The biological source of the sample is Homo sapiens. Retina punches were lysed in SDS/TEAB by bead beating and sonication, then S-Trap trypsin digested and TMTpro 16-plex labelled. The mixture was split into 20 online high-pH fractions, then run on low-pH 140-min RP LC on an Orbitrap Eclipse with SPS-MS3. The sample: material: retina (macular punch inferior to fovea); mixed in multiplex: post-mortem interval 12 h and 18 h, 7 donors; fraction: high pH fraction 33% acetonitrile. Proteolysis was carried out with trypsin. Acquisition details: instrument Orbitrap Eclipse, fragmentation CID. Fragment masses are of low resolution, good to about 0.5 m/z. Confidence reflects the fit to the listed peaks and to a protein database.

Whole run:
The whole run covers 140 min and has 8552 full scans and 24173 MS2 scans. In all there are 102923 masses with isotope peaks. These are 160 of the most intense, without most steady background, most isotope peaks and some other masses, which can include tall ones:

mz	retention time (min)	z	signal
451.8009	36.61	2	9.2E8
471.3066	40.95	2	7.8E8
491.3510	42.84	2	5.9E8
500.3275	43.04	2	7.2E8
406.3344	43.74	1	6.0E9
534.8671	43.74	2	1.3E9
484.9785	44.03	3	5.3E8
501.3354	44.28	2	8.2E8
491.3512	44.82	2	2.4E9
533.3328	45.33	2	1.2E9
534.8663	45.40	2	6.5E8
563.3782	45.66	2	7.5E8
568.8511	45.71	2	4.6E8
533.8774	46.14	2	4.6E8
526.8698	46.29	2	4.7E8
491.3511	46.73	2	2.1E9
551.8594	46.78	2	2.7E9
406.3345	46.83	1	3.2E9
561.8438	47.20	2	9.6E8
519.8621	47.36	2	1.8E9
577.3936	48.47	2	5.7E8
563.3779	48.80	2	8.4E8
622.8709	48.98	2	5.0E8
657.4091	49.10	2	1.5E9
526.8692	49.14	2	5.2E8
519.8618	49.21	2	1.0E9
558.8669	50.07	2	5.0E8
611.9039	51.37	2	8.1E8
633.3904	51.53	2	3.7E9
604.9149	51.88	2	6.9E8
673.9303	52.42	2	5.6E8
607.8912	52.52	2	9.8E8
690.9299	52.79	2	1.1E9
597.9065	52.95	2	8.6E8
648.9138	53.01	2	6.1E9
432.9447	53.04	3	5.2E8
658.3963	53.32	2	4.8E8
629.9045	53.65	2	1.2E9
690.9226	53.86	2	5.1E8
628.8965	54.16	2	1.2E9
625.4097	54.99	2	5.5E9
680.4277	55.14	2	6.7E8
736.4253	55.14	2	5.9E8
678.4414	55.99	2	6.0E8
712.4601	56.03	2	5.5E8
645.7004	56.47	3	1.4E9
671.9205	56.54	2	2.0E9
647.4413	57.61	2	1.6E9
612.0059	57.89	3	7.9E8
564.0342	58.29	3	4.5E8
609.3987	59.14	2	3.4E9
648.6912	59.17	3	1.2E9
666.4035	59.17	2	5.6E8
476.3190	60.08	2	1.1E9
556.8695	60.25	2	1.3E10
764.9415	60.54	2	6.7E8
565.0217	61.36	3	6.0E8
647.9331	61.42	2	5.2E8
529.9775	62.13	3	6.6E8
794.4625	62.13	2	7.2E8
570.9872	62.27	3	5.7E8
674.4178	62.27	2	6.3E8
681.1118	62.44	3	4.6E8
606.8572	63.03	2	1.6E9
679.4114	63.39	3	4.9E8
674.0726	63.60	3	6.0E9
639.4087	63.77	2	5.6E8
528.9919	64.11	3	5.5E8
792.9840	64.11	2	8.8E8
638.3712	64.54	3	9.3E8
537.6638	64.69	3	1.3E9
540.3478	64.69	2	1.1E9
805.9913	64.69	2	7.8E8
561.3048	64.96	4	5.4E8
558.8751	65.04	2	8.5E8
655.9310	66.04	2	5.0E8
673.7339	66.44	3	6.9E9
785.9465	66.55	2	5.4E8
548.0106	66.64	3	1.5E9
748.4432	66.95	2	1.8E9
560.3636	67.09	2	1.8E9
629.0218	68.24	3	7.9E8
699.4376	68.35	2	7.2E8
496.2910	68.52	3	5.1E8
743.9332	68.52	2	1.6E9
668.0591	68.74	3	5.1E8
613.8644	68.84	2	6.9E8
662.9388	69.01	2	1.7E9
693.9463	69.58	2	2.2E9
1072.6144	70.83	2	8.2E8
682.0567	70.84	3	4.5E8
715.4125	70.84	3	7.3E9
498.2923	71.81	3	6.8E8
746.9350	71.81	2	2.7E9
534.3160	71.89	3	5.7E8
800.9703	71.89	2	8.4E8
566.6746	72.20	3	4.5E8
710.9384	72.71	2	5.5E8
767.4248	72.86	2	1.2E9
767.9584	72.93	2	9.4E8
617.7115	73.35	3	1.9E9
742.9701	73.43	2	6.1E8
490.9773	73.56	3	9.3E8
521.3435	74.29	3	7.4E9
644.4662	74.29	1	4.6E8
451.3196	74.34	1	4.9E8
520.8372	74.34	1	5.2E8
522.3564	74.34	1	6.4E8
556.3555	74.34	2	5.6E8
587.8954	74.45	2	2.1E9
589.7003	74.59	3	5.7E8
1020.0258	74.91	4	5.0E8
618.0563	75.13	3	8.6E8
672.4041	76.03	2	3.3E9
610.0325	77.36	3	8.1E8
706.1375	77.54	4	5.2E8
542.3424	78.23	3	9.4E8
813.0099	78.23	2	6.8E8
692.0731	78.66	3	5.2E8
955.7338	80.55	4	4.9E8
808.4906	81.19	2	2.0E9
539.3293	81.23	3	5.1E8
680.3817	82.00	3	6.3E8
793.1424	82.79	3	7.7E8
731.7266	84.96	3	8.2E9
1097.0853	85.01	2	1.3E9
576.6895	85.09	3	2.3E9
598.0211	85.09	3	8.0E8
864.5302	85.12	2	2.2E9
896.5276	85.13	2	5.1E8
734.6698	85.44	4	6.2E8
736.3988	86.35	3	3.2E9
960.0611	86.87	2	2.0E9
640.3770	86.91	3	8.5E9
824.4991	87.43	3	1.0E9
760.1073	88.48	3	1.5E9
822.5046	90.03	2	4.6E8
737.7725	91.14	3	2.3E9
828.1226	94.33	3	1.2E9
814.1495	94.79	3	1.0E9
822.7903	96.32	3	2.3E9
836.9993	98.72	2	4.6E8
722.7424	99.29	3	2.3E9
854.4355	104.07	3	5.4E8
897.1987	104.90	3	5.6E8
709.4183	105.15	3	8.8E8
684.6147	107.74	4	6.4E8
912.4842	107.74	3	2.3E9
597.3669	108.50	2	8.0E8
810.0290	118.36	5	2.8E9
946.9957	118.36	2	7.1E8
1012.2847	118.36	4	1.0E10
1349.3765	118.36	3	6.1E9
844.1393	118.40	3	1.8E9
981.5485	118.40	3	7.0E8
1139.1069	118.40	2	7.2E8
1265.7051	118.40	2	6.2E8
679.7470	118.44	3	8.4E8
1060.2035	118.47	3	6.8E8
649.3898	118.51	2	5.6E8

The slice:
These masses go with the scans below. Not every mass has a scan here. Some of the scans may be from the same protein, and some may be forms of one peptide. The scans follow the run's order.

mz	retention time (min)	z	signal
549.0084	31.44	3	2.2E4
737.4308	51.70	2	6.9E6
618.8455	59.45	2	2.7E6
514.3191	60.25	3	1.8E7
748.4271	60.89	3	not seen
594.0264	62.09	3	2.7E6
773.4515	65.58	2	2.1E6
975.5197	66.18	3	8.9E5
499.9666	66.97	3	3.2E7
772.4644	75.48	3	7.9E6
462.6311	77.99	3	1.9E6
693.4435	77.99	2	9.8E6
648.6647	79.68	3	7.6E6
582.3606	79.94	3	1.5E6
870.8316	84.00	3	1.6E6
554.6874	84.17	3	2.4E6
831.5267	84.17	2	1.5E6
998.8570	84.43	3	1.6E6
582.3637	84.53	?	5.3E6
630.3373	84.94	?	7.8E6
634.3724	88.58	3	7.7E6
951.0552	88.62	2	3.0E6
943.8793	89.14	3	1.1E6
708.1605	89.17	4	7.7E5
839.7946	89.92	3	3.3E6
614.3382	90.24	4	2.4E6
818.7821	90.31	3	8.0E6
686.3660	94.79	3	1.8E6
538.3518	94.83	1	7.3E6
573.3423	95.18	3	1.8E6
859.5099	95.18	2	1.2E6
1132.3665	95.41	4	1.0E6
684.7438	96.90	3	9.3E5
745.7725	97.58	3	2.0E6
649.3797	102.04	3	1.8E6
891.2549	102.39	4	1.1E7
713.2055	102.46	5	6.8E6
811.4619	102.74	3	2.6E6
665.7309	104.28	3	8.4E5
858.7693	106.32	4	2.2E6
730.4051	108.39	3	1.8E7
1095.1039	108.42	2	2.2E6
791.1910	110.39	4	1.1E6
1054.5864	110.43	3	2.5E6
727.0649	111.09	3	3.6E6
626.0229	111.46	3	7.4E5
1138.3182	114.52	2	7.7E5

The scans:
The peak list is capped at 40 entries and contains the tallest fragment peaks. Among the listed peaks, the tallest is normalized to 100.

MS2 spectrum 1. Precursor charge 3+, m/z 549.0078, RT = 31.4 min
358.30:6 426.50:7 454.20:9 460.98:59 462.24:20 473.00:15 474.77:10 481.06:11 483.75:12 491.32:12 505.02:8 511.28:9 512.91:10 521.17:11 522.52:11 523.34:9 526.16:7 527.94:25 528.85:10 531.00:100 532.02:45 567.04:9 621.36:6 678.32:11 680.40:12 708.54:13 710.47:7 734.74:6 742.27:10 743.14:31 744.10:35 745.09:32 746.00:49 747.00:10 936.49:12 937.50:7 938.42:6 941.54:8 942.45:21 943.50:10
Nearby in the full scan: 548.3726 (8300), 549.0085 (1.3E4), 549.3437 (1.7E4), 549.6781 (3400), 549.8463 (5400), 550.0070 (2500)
Peak annotations: no ion series assigned
Top candidate: not identified

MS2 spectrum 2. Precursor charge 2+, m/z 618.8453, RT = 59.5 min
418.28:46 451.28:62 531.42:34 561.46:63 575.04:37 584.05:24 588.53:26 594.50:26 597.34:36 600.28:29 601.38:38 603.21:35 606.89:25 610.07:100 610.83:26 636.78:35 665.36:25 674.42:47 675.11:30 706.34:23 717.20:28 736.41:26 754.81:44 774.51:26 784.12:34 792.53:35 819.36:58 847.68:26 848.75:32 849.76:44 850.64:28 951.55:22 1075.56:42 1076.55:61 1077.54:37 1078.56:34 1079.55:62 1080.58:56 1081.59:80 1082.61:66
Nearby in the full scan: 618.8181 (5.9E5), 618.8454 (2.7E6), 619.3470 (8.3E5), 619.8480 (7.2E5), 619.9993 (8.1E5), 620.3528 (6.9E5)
Peak annotations: {"b1": 418.28, "b2": 531.42, "b3": 588.53, "p-18(2+)": 610.07, "y5": 706.34, "b4": 774.51, "y6": 819.36}
Top candidate: (tmtpro)-LLGWC(cam)QR (0.55)

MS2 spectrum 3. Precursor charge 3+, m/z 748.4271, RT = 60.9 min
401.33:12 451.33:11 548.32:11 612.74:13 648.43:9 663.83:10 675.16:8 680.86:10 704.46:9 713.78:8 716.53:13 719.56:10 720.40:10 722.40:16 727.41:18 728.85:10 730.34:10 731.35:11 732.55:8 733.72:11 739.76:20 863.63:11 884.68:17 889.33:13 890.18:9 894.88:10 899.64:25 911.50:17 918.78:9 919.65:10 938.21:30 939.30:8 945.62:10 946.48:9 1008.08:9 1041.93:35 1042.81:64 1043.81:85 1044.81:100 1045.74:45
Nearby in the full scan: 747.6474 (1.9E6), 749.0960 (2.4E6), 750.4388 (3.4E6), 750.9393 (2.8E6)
Peak annotations: {"b9-18(2+)": 648.43, "b4": 722.40, "y13(2+)": 919.65, "b11(2+)": 938.21}
Top candidate: (tmtpro)-TQSTPSFLFEK(tmtpro)PPR (0.60)

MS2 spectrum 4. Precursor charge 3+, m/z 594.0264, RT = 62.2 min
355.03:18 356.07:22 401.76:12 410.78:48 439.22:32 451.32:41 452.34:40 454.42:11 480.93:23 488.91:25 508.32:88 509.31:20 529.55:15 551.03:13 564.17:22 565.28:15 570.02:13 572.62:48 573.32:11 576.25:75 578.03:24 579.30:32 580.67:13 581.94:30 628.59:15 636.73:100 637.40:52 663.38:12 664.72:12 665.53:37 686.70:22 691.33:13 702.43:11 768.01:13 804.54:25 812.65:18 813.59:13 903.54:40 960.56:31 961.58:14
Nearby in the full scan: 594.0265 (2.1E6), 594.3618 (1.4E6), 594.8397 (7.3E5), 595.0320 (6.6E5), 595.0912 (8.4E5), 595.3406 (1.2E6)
Peak annotations: {"y6-18(2+)": 401.76, "y6(2+)": 410.78, "y7(2+)": 439.22, "y1": 451.32, "b7(2+)": 480.93, "y8(2+)": 488.91, "y2": 508.32, "y2 iso1": 509.31, "b8(2+)": 529.55, "b9(2+)": 572.62, "y3": 579.30, "b11(2+)": 636.73, "a4": 663.38, "b12(2+)": 665.53, "b4": 691.33, "b5": 804.54, "b6": 903.54, "b7": 960.56, "b7 iso1": 961.58}
Top candidate: (tmtpro)-MGVVIVGPSGAGK(tmtpro) (0.99)

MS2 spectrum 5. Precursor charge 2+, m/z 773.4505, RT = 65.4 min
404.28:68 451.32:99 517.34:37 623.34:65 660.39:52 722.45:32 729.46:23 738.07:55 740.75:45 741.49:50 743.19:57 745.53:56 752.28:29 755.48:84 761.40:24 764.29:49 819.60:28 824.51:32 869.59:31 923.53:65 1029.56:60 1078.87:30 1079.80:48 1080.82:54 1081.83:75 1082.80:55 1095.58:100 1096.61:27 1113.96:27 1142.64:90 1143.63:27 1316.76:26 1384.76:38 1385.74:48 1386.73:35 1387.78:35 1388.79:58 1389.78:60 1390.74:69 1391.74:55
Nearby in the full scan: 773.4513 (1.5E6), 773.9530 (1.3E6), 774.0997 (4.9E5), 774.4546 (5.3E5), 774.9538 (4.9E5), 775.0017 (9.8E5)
Peak annotations: {"b1": 404.28, "y1": 451.32, "b2": 517.34, "y3": 623.34, "y4": 722.45, "p-18(2+)": 764.29, "b4": 824.51, "y5": 869.59, "b5": 923.53, "y6": 1029.56, "b7": 1095.58, "b7 iso1": 1096.61, "y7": 1142.64, "y7 iso1": 1143.63}
Top candidate: (tmtpro)-VIC(cam)FVGDK(tmtpro) (0.99)

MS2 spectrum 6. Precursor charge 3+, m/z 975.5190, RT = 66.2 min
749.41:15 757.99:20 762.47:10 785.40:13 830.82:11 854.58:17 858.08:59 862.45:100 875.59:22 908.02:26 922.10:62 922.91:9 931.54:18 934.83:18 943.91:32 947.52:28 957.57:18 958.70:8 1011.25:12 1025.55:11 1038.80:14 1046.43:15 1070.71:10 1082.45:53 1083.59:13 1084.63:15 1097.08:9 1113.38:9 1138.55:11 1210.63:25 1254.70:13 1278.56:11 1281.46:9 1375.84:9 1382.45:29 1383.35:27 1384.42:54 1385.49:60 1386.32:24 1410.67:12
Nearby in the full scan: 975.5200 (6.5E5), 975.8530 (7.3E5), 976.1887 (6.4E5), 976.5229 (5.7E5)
Peak annotations: {"y12(2+)": 757.99, "b4": 762.47, "y8": 785.40, "y14(2+)": 858.08, "b5": 875.59, "b11(2+)": 922.10, "y16(2+)": 943.91, "y17(2+)": 1025.55, "b6": 1038.80, "b14(2+)": 1070.71, "y11 or y18(2+)": 1082.45, "y19(2+)": 1138.55, "b8": 1210.63, "b19(2+)": 1278.56, "b21(2+)": 1375.84, "b10": 1410.67}
Top candidate: (tmtpro)-LC(cam)ALLYGDAEK(tmtpro)PAESGGSQPPR (0.99)

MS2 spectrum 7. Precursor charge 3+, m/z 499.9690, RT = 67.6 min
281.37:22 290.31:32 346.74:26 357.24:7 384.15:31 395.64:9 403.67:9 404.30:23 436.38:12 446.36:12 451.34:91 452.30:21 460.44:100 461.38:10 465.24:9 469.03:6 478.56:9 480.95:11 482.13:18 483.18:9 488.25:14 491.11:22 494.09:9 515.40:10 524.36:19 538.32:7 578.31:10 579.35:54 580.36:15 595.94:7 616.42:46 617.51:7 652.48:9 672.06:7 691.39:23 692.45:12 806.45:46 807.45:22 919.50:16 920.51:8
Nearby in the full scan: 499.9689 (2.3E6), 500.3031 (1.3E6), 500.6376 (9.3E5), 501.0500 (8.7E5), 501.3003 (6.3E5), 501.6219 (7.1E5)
Peak annotations: {"y2(2+)": 290.31, "b4(2+)": 403.67, "y1": 451.34, "y1 iso1": 452.30, "b5(2+)": 460.44, "p-18(3+)": 494.09, "b6-18(2+)": 515.40, "b6(2+)": 524.36, "b2": 578.31, "y2": 579.35, "y2 iso1": 580.36, "b3": 691.39, "y3": 692.45, "b4": 806.45, "b5": 919.50}
Top candidate: (tmtpro)-WSIDLQK(tmtpro) (0.98)

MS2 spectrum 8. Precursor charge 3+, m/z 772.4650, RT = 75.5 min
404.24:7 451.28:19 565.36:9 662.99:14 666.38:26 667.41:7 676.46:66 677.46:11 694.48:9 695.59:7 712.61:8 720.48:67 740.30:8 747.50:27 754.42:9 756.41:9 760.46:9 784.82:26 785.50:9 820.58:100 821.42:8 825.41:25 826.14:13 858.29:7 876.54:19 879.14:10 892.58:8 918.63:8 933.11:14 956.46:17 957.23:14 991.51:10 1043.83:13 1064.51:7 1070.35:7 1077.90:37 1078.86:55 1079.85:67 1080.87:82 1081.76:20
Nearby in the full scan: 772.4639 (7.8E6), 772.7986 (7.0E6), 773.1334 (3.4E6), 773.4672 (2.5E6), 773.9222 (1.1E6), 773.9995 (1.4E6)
Peak annotations: {"b1": 404.24, "y1": 451.28, "b6(2+)": 662.99, "b3": 666.38, "b3 iso1": 667.41, "y3": 676.46, "y3 iso1": 677.46, "y7(2+)": 712.61, "b7(2+)": 720.48, "y4": 747.50, "b8(2+)": 784.82, "b9(2+)": 820.58, "y9(2+)": 825.41, "y5": 876.54, "b5": 892.58, "b11(2+)": 933.11, "y11(2+)": 956.46, "y6": 991.51}
Top candidate: (tmtpro)-VFDLLK(tmtpro)DEAPQK(tmtpro) (0.99)

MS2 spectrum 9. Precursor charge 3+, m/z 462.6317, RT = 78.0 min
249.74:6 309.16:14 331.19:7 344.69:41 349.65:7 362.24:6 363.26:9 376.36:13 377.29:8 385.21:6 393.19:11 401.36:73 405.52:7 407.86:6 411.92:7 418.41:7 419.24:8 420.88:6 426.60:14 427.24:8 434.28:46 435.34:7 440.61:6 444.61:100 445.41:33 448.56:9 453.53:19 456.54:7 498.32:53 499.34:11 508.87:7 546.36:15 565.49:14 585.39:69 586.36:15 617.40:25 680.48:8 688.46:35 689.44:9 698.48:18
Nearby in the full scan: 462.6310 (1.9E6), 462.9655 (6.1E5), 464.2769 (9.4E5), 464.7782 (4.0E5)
Peak annotations: {"y4(2+)": 249.74, "b5(2+)": 344.69, "y6(2+)": 349.65, "b1 or y7-18(2+)": 376.36, "y7(2+)": 385.21, "y3 or b6(2+)": 401.36, "y8(2+)": 420.88, "b7(2+)": 444.61, "y4": 498.32, "y4 iso1": 499.34, "b3": 546.36, "y5": 585.39, "y5 iso1": 586.36, "b4": 617.40, "y6-18": 680.48, "b5": 688.46, "b5 iso1": 689.44, "y6": 698.48}
Top candidate: (tmtpro)-AGLAALSPLLR (0.99)

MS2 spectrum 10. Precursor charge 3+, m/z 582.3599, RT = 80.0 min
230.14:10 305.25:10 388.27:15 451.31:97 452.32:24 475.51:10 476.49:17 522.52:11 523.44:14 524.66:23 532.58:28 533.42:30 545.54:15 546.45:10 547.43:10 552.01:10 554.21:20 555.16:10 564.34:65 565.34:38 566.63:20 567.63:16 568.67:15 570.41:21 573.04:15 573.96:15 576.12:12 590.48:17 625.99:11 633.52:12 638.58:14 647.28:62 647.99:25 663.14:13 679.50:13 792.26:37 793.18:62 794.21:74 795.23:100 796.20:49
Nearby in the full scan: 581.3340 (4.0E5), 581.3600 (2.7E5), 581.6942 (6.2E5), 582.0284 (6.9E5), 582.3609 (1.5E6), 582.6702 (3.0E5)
Peak annotations: no ion series assigned
Top candidate: none found

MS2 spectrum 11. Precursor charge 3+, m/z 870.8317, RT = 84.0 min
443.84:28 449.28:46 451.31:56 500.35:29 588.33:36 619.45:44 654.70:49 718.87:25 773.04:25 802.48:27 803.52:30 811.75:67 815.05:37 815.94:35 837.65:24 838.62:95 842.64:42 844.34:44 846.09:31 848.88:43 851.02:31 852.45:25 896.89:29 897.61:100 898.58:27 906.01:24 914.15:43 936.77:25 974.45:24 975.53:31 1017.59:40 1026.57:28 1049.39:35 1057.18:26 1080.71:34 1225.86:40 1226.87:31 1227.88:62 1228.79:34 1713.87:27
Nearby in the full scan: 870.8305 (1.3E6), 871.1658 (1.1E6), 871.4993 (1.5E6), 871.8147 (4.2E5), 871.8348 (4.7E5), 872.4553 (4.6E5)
Peak annotations: {"y5(2+)": 449.28, "y1": 451.31, "y2": 588.33, "b8(2+)": 619.45, "b9(2+)": 654.70, "b4": 803.52, "b13-18(2+)": 896.89, "y5": 897.61, "y5 iso1": 898.58, "b13(2+)": 906.01, "b6": 1017.59, "y6": 1026.57, "b16(2+)": 1080.71, "b12": 1713.87}
Top candidate: (tmtpro)-EQLQTIYGAYLEPVLHK(tmtpro) (0.90)

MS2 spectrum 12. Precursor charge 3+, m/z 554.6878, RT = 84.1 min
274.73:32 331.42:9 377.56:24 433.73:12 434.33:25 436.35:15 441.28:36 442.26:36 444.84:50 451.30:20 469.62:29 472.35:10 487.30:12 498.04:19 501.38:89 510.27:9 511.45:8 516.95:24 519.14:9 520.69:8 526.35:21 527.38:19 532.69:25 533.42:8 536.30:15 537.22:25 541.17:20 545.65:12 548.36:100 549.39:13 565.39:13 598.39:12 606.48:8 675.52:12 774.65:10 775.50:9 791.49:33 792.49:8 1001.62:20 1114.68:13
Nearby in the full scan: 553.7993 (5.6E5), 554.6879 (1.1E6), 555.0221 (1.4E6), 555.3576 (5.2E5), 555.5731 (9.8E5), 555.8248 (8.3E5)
Peak annotations: {"y2(2+)": 274.73, "y3(2+)": 331.42, "y1-17": 434.33, "y5(2+)": 436.35, "b5(2+)": 444.84, "y1": 451.30, "y2": 548.36, "b2": 565.39, "b8(2+)": 606.48, "y4": 774.65, "b4": 791.49, "b4 iso1": 792.49, "b6": 1001.62, "b7": 1114.68}
Top candidate: (tmtpro)-LFPEPLLPK(tmtpro) (0.99)

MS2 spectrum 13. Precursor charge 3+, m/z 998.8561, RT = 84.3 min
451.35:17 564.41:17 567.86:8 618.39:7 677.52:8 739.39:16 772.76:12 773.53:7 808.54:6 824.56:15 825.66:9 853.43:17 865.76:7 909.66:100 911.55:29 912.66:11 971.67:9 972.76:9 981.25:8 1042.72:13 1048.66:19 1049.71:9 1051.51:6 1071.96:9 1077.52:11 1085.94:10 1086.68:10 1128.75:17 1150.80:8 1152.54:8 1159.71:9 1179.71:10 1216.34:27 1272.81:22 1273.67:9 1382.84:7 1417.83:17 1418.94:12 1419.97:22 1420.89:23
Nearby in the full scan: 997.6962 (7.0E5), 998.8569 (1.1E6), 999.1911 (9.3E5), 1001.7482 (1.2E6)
Peak annotations: {"y1": 451.35, "y2": 564.41, "y3": 677.52, "b4": 739.39, "b11(2+)": 772.76, "b12(2+)": 808.54, "y4": 824.56, "y4 iso1": 825.66, "b5": 853.43, "y5": 911.55, "y5 iso1": 912.66, "y14(2+)": 972.76, "b16(2+)": 1042.72, "y6": 1048.66, "y6 iso1": 1049.71, "b7": 1051.51, "y16(2+)": 1071.96, "b17(2+)": 1085.94, "y17(2+)": 1128.75, "b8": 1152.54, "b18(2+)": 1159.71, "y7": 1179.71, "b19(2+)": 1216.34, "b20(2+)": 1272.81}
Top candidate: (tmtpro)-STMDNPTTTQYASLMHSFILK(tmtpro) (0.99)

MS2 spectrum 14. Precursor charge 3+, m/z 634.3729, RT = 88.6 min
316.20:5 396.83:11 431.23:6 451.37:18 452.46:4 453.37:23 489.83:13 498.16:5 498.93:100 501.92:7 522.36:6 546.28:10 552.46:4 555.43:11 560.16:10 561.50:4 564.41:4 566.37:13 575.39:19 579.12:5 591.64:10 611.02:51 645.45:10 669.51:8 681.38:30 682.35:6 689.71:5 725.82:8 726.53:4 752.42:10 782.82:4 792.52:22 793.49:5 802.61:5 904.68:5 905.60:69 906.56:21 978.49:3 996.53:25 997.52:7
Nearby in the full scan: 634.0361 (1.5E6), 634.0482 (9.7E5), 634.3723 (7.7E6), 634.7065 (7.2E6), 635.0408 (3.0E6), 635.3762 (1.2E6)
Peak annotations: {"b4(2+)": 396.83, "y1": 451.37, "y1 iso1": 452.46, "b5(2+)": 453.37, "y6-18(2+)": 489.83, "y6(2+)": 498.93, "b6(2+)": 501.92, "b2 or y7-18(2+)": 546.28, "y7(2+)": 555.43, "y2": 566.37, "b7(2+)": 575.39, "b8(2+)": 611.02, "b3": 645.45, "y9-18(2+)": 669.51, "y3": 681.38, "y3 iso1": 682.35, "y4": 752.42, "b4": 792.52, "b4 iso1": 793.49, "b5": 905.60, "b5 iso1": 906.56, "y6-18": 978.49, "y6": 996.53, "y6 iso1": 997.52}
Top candidate: (tmtpro)-QLVFLPFADDK(tmtpro) (0.99)

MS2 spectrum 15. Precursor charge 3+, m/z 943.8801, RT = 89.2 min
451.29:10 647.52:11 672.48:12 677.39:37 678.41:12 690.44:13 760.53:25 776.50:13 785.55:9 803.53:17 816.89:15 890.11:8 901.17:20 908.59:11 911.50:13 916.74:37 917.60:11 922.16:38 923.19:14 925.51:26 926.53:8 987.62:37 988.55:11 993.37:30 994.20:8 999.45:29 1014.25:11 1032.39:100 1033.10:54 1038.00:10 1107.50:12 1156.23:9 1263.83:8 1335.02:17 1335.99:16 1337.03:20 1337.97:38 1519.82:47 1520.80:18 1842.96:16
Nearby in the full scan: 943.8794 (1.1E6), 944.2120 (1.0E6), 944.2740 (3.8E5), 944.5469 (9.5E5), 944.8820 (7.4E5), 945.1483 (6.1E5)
Peak annotations: {"b5-18": 672.48, "b5": 690.44, "y10(2+)": 760.53, "b6-18": 785.55, "b6": 803.53, "y11(2+)": 816.89, "b7": 916.74, "b7 iso1": 917.60, "y13(2+)": 922.16, "b8": 987.62, "b8 iso1": 988.55, "y15(2+)": 1014.25, "b19(2+)": 1263.83, "y10": 1519.82, "y10 iso1": 1520.80, "y13": 1842.96}
Top candidate: (tmtpro)-GVAASLLAPLLPEGIK(tmtpro)EEEER (0.90)

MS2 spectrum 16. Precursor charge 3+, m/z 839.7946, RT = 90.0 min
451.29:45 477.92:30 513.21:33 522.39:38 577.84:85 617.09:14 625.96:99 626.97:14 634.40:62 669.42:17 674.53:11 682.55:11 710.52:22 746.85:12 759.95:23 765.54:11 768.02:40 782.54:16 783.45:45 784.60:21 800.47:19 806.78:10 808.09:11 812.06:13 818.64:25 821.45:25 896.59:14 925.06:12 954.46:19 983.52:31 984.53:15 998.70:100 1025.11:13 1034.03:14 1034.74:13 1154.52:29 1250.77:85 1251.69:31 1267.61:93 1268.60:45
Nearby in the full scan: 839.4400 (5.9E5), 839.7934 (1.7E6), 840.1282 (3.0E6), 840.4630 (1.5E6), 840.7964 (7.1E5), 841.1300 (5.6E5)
Peak annotations: {"y1": 451.29, "b7(2+)": 477.92, "y2": 522.39, "b9(2+)": 577.84, "y9(2+)": 625.96, "b10(2+)": 634.40, "y3": 669.42, "y10(2+)": 682.55, "y11(2+)": 746.85, "y4-18": 765.54, "b13(2+)": 768.02, "y12(2+)": 782.54, "y4": 783.45, "y4 iso1": 784.60, "y5": 896.59, "b7": 954.46, "y6": 983.52, "y6 iso1": 984.53, "b17(2+)": 998.70, "b18-18(2+)": 1025.11, "b18(2+)": 1034.03, "b9": 1154.52, "y9": 1250.77, "y9 iso1": 1251.69, "b10": 1267.61, "b10 iso1": 1268.60}
Top candidate: (tmtpro)-SMM(ox)GGGLAEIPGLSINFAK(tmtpro) (0.50) or (tmtpro)-SM(ox)MGGGLAEIPGLSINFAK(tmtpro) (0.50)
The fragments leave the site open.

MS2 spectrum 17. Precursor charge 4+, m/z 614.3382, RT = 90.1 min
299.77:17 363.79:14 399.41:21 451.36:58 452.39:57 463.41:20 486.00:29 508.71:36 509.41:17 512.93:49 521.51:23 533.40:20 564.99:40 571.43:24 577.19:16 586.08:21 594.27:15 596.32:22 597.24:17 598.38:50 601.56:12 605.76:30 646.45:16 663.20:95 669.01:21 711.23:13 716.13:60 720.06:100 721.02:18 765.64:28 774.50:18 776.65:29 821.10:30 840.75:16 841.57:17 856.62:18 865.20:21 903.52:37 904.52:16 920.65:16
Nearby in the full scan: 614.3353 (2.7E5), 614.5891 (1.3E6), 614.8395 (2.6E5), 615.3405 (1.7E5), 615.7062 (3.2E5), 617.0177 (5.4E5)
Peak annotations: {"y2(2+)": 299.77, "y3(2+)": 363.79, "y4(2+)": 399.41, "y1": 451.36, "y5(2+)": 463.41, "y6(2+)": 512.93, "b2": 533.40, "y2": 598.38, "y7(2+)": 605.76, "b3": 646.45, "y8(2+)": 663.20, "b9(2+)": 716.13, "y9(2+)": 720.06, "b10(2+)": 765.64, "b4": 774.50, "y10(2+)": 776.65, "b12(2+)": 865.20, "b5": 903.52, "b5 iso1": 904.52}
Top candidate: (tmtpro)-LDLQEINNWVQAQM(ox)K(tmtpro) (0.99)

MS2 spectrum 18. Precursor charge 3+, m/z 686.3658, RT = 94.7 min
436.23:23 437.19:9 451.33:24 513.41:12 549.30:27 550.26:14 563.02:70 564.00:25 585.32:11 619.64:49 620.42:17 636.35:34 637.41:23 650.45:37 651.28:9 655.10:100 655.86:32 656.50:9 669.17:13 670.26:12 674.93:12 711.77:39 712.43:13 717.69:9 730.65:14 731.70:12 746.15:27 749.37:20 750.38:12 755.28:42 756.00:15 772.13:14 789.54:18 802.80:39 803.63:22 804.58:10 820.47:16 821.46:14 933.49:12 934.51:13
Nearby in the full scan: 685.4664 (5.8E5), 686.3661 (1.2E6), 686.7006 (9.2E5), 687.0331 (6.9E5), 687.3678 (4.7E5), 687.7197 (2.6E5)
Peak annotations: {"y3": 436.23, "y3 iso1": 437.19, "y4": 549.30, "b7(2+)": 563.02, "b8(2+)": 619.64, "y5": 636.35, "b9(2+)": 655.10, "b10(2+)": 711.77, "y6": 749.37, "y6 iso1": 750.38, "b11(2+)": 755.28, "y7": 820.47}
Top candidate: (tmtpro)-DMFNVNVLALSIC(cam)TR (0.90)

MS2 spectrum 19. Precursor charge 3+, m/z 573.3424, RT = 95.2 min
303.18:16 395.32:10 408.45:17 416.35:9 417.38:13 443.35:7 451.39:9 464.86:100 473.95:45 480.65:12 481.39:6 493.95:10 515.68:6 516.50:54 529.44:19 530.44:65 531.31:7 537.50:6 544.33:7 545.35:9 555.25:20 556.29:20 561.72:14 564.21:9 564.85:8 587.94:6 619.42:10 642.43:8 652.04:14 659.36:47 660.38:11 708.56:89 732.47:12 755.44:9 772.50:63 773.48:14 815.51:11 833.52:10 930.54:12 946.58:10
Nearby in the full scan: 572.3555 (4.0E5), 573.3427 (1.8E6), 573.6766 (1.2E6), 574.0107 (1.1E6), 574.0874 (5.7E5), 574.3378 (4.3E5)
Peak annotations: {"y2": 303.18, "y3": 416.35, "b5(2+)": 417.38, "y7(2+)": 443.35, "b6-18(2+)": 464.86, "b6(2+)": 473.95, "y8(2+)": 493.95, "b7(2+)": 530.44, "y4": 544.33, "b8(2+)": 587.94, "b3": 619.42, "b9(2+)": 652.04, "y5": 659.36, "y5 iso1": 660.38, "b10(2+)": 708.56, "b4": 732.47, "y6-17": 755.44, "b11(2+) or y6": 772.50, "b5-18": 815.51, "b5": 833.52, "b6": 946.58}
Top candidate: (tmtpro)-NSLLTILDQLQR (0.99)

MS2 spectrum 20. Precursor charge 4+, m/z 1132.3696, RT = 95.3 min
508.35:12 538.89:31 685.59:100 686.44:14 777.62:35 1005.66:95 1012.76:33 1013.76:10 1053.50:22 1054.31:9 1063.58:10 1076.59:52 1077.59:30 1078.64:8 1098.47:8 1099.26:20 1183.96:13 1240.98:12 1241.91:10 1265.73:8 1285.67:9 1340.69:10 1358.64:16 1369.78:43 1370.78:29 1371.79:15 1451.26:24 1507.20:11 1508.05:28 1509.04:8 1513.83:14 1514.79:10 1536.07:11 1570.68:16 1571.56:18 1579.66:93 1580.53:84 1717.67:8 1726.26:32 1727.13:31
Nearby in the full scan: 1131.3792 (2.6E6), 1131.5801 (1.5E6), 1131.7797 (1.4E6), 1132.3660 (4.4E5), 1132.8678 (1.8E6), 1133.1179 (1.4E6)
Peak annotations: {"y2": 508.35, "y7(2+)": 538.89, "y10(2+)": 685.59, "b8(2+)": 777.62, "b12(2+)": 1012.76, "b13(2+)": 1063.58, "y7": 1076.59, "y7 iso1": 1077.59, "b14(2+)": 1098.47, "b16(2+)": 1183.96, "b17(2+)": 1240.98, "b19(2+)": 1358.64, "y10": 1369.78, "y10 iso1": 1370.78, "b21(2+)": 1451.26, "b22(2+)": 1507.20, "y12": 1513.83, "y12 iso1": 1514.79, "b23(2+)": 1536.07, "b24(2+)": 1579.66, "b27(2+)": 1726.26}
Top candidate: (tmtpro)-SIC(cam)VDQNK(tmtpro)PLFITAGLDSFGQIGSPPVPENDIGK(tmtpro) (0.90)

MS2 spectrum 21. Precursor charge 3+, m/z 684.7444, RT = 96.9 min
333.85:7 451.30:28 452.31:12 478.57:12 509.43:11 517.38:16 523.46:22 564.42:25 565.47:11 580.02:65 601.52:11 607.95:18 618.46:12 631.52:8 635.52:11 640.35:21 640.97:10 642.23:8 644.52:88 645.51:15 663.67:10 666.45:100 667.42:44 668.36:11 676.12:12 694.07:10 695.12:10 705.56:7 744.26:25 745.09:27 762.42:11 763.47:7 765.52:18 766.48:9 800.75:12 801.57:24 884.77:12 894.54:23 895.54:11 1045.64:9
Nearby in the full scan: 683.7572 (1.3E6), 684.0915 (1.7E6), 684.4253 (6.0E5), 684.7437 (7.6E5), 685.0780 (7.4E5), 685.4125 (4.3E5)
Peak annotations: {"y6(2+)": 333.85, "b2": 517.38, "b8(2+)": 580.02, "b3": 618.46, "b9-18(2+)": 635.52, "b9(2+)": 644.52, "y6": 666.45, "y6 iso1": 667.42, "b10(2+)": 694.07, "b4": 705.56, "b5": 762.42, "b5 iso1": 763.47, "y7": 765.52, "y7 iso1": 766.48, "y8": 894.54, "y8 iso1": 895.54, "b7": 1045.64}
Top candidate: (tmtpro)-LVTSGPWLEVPPIALR (0.99)

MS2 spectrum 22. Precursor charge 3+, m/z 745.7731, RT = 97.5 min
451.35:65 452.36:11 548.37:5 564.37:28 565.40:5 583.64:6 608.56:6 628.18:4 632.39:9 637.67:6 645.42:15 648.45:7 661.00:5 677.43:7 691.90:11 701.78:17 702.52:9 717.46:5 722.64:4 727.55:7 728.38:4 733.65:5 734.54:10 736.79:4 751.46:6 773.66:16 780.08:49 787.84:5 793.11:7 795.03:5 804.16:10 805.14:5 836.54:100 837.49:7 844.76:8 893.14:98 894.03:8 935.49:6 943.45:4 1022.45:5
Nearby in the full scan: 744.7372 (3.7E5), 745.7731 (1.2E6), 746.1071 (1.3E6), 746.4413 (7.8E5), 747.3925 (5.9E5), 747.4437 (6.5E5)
Peak annotations: {"y1": 451.35, "y1 iso1": 452.36, "b3": 548.37, "y2": 564.37, "y2 iso1": 565.40, "b10(2+) or b4-17": 645.42, "y3": 677.43, "b11(2+)": 701.78, "y4": 734.54, "b12(2+)": 751.46, "b13(2+)": 780.08, "b14(2+)": 836.54, "y13(2+)": 844.76, "b15(2+)": 893.14, "b6": 935.49, "b7": 1022.45}
Top candidate: (tmtpro)-N(deam)AGNC(cam)LSPAVIVGLLK(tmtpro) (0.80) or (tmtpro)-NAGN(deam)C(cam)LSPAVIVGLLK(tmtpro) (0.15)
The fragments leave the site open.

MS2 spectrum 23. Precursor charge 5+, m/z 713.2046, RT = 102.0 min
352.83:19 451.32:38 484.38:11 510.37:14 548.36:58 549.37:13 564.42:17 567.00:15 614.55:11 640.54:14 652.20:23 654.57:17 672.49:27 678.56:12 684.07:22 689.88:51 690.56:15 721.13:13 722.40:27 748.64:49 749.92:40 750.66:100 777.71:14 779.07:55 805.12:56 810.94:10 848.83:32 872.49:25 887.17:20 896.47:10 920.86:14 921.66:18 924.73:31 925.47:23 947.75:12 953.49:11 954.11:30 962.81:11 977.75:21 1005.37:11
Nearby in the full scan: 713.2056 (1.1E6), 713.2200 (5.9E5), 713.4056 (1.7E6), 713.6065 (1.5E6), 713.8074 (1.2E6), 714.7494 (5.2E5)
Peak annotations: {"y3(2+)": 352.83, "y1": 451.32, "b3(2+)": 484.38, "y6(2+)": 510.37, "y2": 548.36, "y2 iso1": 549.37, "y7(2+)": 567.00, "y8(2+)": 640.54, "y9(2+)": 684.07, "b8(2+)": 721.13, "y10(2+)": 748.64, "b9(2+)": 777.71, "y11(2+)": 805.12, "b12(2+)": 920.86, "y14(2+)": 947.75, "b13(2+)": 977.75, "y15(2+)": 1005.37}
Top candidate: (tmtpro)-K(tmtpro)TEPATGFIDGDLIESFLDISRPK(tmtpro) (0.99)

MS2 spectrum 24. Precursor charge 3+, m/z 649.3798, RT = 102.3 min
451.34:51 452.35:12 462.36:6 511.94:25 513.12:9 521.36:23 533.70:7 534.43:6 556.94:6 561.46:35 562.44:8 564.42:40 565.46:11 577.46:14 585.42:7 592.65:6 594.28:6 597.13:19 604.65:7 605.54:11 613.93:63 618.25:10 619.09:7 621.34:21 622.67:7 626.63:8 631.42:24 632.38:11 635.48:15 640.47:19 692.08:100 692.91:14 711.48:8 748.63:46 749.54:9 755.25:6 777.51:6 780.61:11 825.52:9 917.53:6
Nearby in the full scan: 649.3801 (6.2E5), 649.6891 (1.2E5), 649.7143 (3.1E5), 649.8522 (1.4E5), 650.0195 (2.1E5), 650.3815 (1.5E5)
Peak annotations: {"y1": 451.34, "y1 iso1": 452.35, "b5(2+)": 462.36, "b6(2+)": 511.94, "b2": 534.43, "b7(2+)": 561.46, "y2": 564.42, "y2 iso1": 565.46, "b8(2+)": 618.25, "b9(2+)": 692.08, "y3": 711.48, "b10(2+)": 748.63, "b4-17": 777.51, "y4": 825.52}
Top candidate: (tmtpro)-NDFLEVVNFLK(tmtpro) (0.99)

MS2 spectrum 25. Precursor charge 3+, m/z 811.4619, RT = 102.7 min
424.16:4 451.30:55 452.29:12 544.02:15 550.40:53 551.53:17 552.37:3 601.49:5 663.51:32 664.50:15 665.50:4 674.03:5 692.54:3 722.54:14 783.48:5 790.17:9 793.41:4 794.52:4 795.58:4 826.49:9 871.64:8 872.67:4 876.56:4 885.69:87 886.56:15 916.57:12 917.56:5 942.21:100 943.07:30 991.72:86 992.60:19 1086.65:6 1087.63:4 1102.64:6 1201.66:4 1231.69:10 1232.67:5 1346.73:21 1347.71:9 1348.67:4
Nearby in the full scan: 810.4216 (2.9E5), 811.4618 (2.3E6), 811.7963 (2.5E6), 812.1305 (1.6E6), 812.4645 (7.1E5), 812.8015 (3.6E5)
Peak annotations: {"y1": 451.30, "y1 iso1": 452.29, "y6(2+)": 544.02, "y2": 550.40, "y2 iso1": 551.53, "y7(2+)": 601.49, "y3": 663.51, "y3 iso1": 664.50, "b9(2+)": 674.03, "b10(2+)": 722.54, "y4": 826.49, "b12-18(2+)": 876.56, "b12(2+)": 885.69, "b6": 916.57, "b6 iso1": 917.56, "b13(2+)": 942.21, "b14(2+)": 991.72, "y6": 1086.65, "y6 iso1": 1087.63, "b7": 1102.64, "y7": 1201.66, "b8": 1231.69, "b8 iso1": 1232.67, "b9": 1346.73, "b9 iso1": 1347.71}
Top candidate: (tmtpro)-LGTLNLWEDPYYLVK(tmtpro) (0.99)

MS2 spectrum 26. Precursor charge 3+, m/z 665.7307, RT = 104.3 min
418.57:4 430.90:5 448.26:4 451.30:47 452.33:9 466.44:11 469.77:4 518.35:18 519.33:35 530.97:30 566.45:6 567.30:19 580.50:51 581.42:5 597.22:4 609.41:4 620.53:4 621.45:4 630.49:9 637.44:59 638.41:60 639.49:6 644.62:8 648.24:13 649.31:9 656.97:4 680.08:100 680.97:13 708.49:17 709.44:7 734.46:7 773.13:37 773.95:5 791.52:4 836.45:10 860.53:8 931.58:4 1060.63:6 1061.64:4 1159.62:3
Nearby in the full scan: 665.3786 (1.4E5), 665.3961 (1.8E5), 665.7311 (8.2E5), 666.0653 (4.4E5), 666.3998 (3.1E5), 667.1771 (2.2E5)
Peak annotations: {"y1": 451.30, "y1 iso1": 452.33, "b6(2+)": 466.44, "a2": 519.33, "b7(2+)": 530.97, "b8(2+)": 580.50, "y2": 637.44, "b9(2+)": 644.62, "b3": 648.24, "b10(2+)": 680.08, "y3": 708.49, "y3 iso1": 709.44, "b11(2+)": 773.13, "y4": 836.45, "b5": 860.53, "b6": 931.58, "b7": 1060.63, "b7 iso1": 1061.64, "b8": 1159.62}
Top candidate: (tmtpro)-LETLVAEVQAWK(tmtpro) (0.99)

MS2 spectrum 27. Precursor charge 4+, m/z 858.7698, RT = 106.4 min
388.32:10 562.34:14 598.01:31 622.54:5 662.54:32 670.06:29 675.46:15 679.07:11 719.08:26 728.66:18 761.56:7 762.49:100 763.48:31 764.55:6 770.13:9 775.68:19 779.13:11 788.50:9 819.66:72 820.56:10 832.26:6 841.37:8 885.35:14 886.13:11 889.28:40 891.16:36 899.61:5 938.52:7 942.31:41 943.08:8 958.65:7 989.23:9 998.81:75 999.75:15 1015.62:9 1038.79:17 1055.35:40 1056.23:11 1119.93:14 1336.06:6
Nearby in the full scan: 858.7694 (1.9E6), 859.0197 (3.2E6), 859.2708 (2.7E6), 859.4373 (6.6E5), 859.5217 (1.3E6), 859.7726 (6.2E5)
Peak annotations: {"y5(2+)": 598.01, "b10(2+)": 622.54, "y6(2+)": 662.54, "b11(2+)": 679.07, "y7(2+)": 719.08, "b12(2+)": 728.66, "y4": 762.49, "y4 iso1": 763.48, "b13-18(2+)": 770.13, "y8(2+)": 775.68, "b13(2+)": 779.13, "b14-18(2+)": 819.66, "y9(2+)": 832.26, "b16(2+)": 885.35, "y11(2+)": 889.28, "b6": 899.61, "b17(2+)": 942.31, "y13(2+)": 989.23, "b18(2+)": 998.81, "y14(2+)": 1038.79, "b19(2+)": 1055.35, "b20(2+)": 1119.93, "b21(2+)": 1336.06}
Top candidate: (tmtpro)-APDVVIGADTIVTVGGLILEK(tmtpro)PVDK(tmtpro) (0.99)

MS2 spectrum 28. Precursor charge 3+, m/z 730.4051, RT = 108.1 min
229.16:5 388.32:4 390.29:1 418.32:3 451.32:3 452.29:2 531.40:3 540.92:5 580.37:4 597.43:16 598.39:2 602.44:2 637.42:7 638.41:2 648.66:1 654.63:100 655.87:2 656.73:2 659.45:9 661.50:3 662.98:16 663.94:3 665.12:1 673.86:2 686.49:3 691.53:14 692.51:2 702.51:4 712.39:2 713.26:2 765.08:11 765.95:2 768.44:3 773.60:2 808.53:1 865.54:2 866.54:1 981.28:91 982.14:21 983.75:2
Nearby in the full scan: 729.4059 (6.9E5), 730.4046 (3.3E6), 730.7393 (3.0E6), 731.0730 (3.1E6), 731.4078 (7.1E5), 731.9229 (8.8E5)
Peak annotations: {"y2": 229.16, "b7(2+)": 540.92, "b8(2+)": 597.43, "y3": 661.50, "b9(2+)": 662.98, "b10(2+)": 691.53, "b11(2+)": 765.08, "y5": 865.54, "y5 iso1": 866.54, "b12(2+)": 981.28}
Top candidate: (tmtpro)-FDDPGLMLMGFK(tmtpro)PL (0.90)

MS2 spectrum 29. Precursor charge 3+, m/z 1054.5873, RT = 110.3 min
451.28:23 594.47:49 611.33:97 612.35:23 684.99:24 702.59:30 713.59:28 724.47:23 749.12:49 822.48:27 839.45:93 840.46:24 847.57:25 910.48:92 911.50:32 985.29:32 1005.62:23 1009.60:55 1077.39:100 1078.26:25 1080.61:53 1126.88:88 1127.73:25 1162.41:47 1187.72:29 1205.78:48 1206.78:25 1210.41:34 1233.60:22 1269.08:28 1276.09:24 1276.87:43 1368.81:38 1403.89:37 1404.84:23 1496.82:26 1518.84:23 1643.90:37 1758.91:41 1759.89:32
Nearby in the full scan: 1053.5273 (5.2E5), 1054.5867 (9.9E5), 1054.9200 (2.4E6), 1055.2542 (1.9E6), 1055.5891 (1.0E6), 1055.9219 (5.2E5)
Peak annotations: {"y1": 451.28, "y2": 611.33, "y2 iso1": 612.35, "b11(2+)": 684.99, "y10(2+)": 702.59, "b12(2+)": 713.59, "y3": 724.47, "b13(2+)": 749.12, "b14(2+) or y4-17": 822.48, "y4": 839.45, "y4 iso1": 840.46, "b6": 847.57, "y5": 910.48, "y5 iso1": 911.50, "b17(2+)": 985.29, "b8": 1005.62, "y6": 1009.60, "b19(2+)": 1077.39, "y7": 1080.61, "b20(2+)": 1126.88, "b21(2+)": 1162.41, "b10-18": 1187.72, "b10": 1205.78, "b10 iso1": 1206.78, "b23(2+)": 1276.09, "b11": 1368.81, "y10": 1403.89, "y10 iso1": 1404.84, "b13": 1496.82, "y11": 1518.84, "b14": 1643.90, "b15": 1758.91, "b15 iso1": 1759.89}
Top candidate: (tmtpro)-LVSATAGTTVYGAFDPLLAVADIC(cam)K(tmtpro) (0.99)

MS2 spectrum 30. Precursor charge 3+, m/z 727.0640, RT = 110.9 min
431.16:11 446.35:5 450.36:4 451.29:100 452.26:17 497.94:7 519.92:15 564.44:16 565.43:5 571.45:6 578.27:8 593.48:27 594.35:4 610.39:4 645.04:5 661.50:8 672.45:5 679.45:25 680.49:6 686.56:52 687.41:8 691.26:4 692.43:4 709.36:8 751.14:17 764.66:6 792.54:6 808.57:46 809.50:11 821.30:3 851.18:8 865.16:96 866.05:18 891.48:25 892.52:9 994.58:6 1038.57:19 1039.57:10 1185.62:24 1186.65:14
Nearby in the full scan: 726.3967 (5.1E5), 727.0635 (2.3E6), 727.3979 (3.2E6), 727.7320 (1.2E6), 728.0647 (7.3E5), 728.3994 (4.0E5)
Peak annotations: {"y1": 451.29, "y1 iso1": 452.26, "y5(2+)": 497.94, "b6(2+)": 519.92, "y2": 564.44, "y2 iso1": 565.43, "y6(2+)": 571.45, "b7(2+)": 593.48, "y7(2+)": 645.04, "y3": 679.45, "y3 iso1": 680.49, "b8(2+)": 686.56, "b9(2+) or y9-18(2+)": 751.14, "b4": 792.54, "y4 or b10(2+)": 808.57, "b11(2+)": 865.16, "b5": 891.48, "b5 iso1": 892.52, "y5": 994.58, "b6": 1038.57, "b6 iso1": 1039.57, "b7": 1185.62, "b7 iso1": 1186.65}
Top candidate: (tmtpro)-LDQMVFFWEDIK(tmtpro) (0.99)

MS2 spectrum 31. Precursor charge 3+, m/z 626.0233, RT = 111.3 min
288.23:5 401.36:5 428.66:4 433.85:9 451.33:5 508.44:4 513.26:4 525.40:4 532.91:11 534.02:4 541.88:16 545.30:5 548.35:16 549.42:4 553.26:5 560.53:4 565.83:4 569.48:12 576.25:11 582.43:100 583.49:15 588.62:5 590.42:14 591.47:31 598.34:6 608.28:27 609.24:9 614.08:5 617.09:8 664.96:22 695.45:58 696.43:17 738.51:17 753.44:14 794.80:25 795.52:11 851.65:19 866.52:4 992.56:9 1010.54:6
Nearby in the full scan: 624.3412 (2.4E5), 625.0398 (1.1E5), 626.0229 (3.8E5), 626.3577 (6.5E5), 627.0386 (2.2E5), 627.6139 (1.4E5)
Peak annotations: {"y2": 288.23, "y3": 401.36, "b5(2+)": 433.85, "b7-18(2+)": 532.91, "b7(2+)": 541.88, "y4": 548.35, "y4 iso1": 549.42, "b8-18(2+)": 582.43, "b3": 590.42, "b8(2+)": 591.47, "b9(2+)": 664.96, "y5": 695.45, "y5 iso1": 696.43, "b10(2+)": 738.51, "b4": 753.44, "b11(2+)": 794.80, "b12(2+)": 851.65, "b5": 866.52, "y8-18": 992.56, "y8": 1010.54}
Top candidate: (tmtpro)-GVEYLDTVFFILR (0.99)

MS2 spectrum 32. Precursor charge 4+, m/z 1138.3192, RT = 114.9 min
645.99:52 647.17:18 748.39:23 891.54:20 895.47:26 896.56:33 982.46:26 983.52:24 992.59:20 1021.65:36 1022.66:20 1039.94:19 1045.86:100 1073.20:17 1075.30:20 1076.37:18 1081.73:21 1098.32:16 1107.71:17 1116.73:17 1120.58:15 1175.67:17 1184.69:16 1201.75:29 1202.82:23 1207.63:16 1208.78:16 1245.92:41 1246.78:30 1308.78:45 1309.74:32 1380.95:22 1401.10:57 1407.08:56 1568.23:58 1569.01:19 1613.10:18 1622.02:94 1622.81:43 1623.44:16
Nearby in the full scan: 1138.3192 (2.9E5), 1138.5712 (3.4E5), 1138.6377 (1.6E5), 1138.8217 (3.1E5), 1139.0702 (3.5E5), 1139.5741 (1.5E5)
Peak annotations: no ion series assigned
Top candidate: no peptide assigned

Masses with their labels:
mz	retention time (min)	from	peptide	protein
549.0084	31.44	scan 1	no label	-
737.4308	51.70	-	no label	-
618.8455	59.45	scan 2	(tmtpro)-LLGWC(cam)QR (uncertain)	MICAL3, if the peptide is right
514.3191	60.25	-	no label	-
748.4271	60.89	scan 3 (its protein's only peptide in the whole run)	(tmtpro)-TQSTPSFLFEK(tmtpro)PPR (uncertain)	MAP4, if the peptide is right (rests on one peptide)
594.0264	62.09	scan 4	(tmtpro)-MGVVIVGPSGAGK(tmtpro)	DYNC2H1
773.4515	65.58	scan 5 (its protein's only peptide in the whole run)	(tmtpro)-VIC(cam)FVGDK(tmtpro)	SMARCA1 (rests on one peptide)
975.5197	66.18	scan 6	(tmtpro)-LC(cam)ALLYGDAEK(tmtpro)PAESGGSQPPR	GAD2
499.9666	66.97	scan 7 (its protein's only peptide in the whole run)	(tmtpro)-WSIDLQK(tmtpro)	PDP1 (rests on one peptide)
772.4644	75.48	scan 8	(tmtpro)-VFDLLK(tmtpro)DEAPQK(tmtpro)	ASMTL
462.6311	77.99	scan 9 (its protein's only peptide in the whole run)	(tmtpro)-AGLAALSPLLR	ALDH9A1 (rests on one peptide)
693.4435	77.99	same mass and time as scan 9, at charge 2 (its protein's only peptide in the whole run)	(tmtpro)-AGLAALSPLLR	ALDH9A1 (rests on one peptide)
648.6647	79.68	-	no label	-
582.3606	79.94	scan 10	no label	-
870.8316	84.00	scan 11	(tmtpro)-EQLQTIYGAYLEPVLHK(tmtpro)	DYNC2H1
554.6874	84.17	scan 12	(tmtpro)-LFPEPLLPK(tmtpro)	MICAL3
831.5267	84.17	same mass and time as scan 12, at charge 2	(tmtpro)-LFPEPLLPK(tmtpro)	MICAL3
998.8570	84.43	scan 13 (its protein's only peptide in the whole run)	(tmtpro)-STMDNPTTTQYASLMHSFILK(tmtpro)	DYNLRB1 (rests on one peptide)
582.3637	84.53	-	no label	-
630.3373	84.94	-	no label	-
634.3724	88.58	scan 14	(tmtpro)-QLVFLPFADDK(tmtpro)	XRCC6
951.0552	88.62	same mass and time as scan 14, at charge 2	(tmtpro)-QLVFLPFADDK(tmtpro)	XRCC6
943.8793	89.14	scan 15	(tmtpro)-GVAASLLAPLLPEGIK(tmtpro)EEEER	FNBP4
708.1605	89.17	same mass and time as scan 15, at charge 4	(tmtpro)-GVAASLLAPLLPEGIK(tmtpro)EEEER	FNBP4
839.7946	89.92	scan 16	(tmtpro)-SMM(ox)GGGLAEIPGLSINFAK(tmtpro) (site uncertain)	HSD17B4
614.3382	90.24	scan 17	(tmtpro)-LDLQEINNWVQAQM(ox)K(tmtpro)	SERPINF1
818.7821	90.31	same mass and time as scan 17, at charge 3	(tmtpro)-LDLQEINNWVQAQM(ox)K(tmtpro)	SERPINF1
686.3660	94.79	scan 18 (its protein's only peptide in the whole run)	(tmtpro)-DMFNVNVLALSIC(cam)TR	DHRS11 (rests on one peptide)
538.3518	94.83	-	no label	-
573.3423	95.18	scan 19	(tmtpro)-NSLLTILDQLQR	DYNC2H1
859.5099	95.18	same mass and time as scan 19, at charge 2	(tmtpro)-NSLLTILDQLQR	DYNC2H1
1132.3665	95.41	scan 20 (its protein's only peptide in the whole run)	(tmtpro)-SIC(cam)VDQNK(tmtpro)PLFITAGLDSFGQIGSPPVPENDIGK(tmtpro)	DYNC2LI1 (rests on one peptide)
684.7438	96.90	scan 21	(tmtpro)-LVTSGPWLEVPPIALR	TECPR1
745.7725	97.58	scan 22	(tmtpro)-N(deam)AGNC(cam)LSPAVIVGLLK(tmtpro) (site uncertain)	PHGDH
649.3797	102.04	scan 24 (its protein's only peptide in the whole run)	(tmtpro)-NDFLEVVNFLK(tmtpro)	SCYL3 (rests on one peptide)
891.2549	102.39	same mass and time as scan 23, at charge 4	(tmtpro)-K(tmtpro)TEPATGFIDGDLIESFLDISRPK(tmtpro)	DDB1
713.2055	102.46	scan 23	(tmtpro)-K(tmtpro)TEPATGFIDGDLIESFLDISRPK(tmtpro)	DDB1
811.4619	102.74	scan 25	(tmtpro)-LGTLNLWEDPYYLVK(tmtpro)	DYNC2H1
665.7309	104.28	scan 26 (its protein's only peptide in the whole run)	(tmtpro)-LETLVAEVQAWK(tmtpro)	KDM5B (rests on one peptide)
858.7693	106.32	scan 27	(tmtpro)-APDVVIGADTIVTVGGLILEK(tmtpro)PVDK(tmtpro)	ASMTL
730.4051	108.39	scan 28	(tmtpro)-FDDPGLMLMGFK(tmtpro)PL	XRCC6
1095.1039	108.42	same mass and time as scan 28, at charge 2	(tmtpro)-FDDPGLMLMGFK(tmtpro)PL	XRCC6
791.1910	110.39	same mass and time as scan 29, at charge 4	(tmtpro)-LVSATAGTTVYGAFDPLLAVADIC(cam)K(tmtpro)	GAD2
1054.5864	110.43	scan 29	(tmtpro)-LVSATAGTTVYGAFDPLLAVADIC(cam)K(tmtpro)	GAD2
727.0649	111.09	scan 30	(tmtpro)-LDQMVFFWEDIK(tmtpro)	MACF1
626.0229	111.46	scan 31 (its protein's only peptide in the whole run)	(tmtpro)-GVEYLDTVFFILR	ELOVL4 (rests on one peptide)
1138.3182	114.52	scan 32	no label	-

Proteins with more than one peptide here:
- Scans 4, 11, 19 and 25: 4 peptides of Cytoplasmic dynein 2 heavy chain 1 (DYNC2H1, Q8NCM8). These scans cover residues 267-281, 1399-1410, 1973-1985 and 2436-2452 of its 4307 residues.
- Scans 6 and 29: 2 peptides of Glutamate decarboxylase 2 (GAD2, Q05329). These scans cover residues 44-65 and 331-355 of its 585 residues.
- Scans 8 and 27: 2 peptides of Probable bifunctional dTTP/UTP pyrophosphatase/methyltransferase protein (ASMTL, O95671). These scans cover residues 80-104 and 309-320 of its 621 residues.
- Scans 14 and 28: 2 peptides of X-ray repair cross-complementing protein 6 (XRCC6, P12956). These scans cover residues 340-353 and 433-443 of its 609 residues.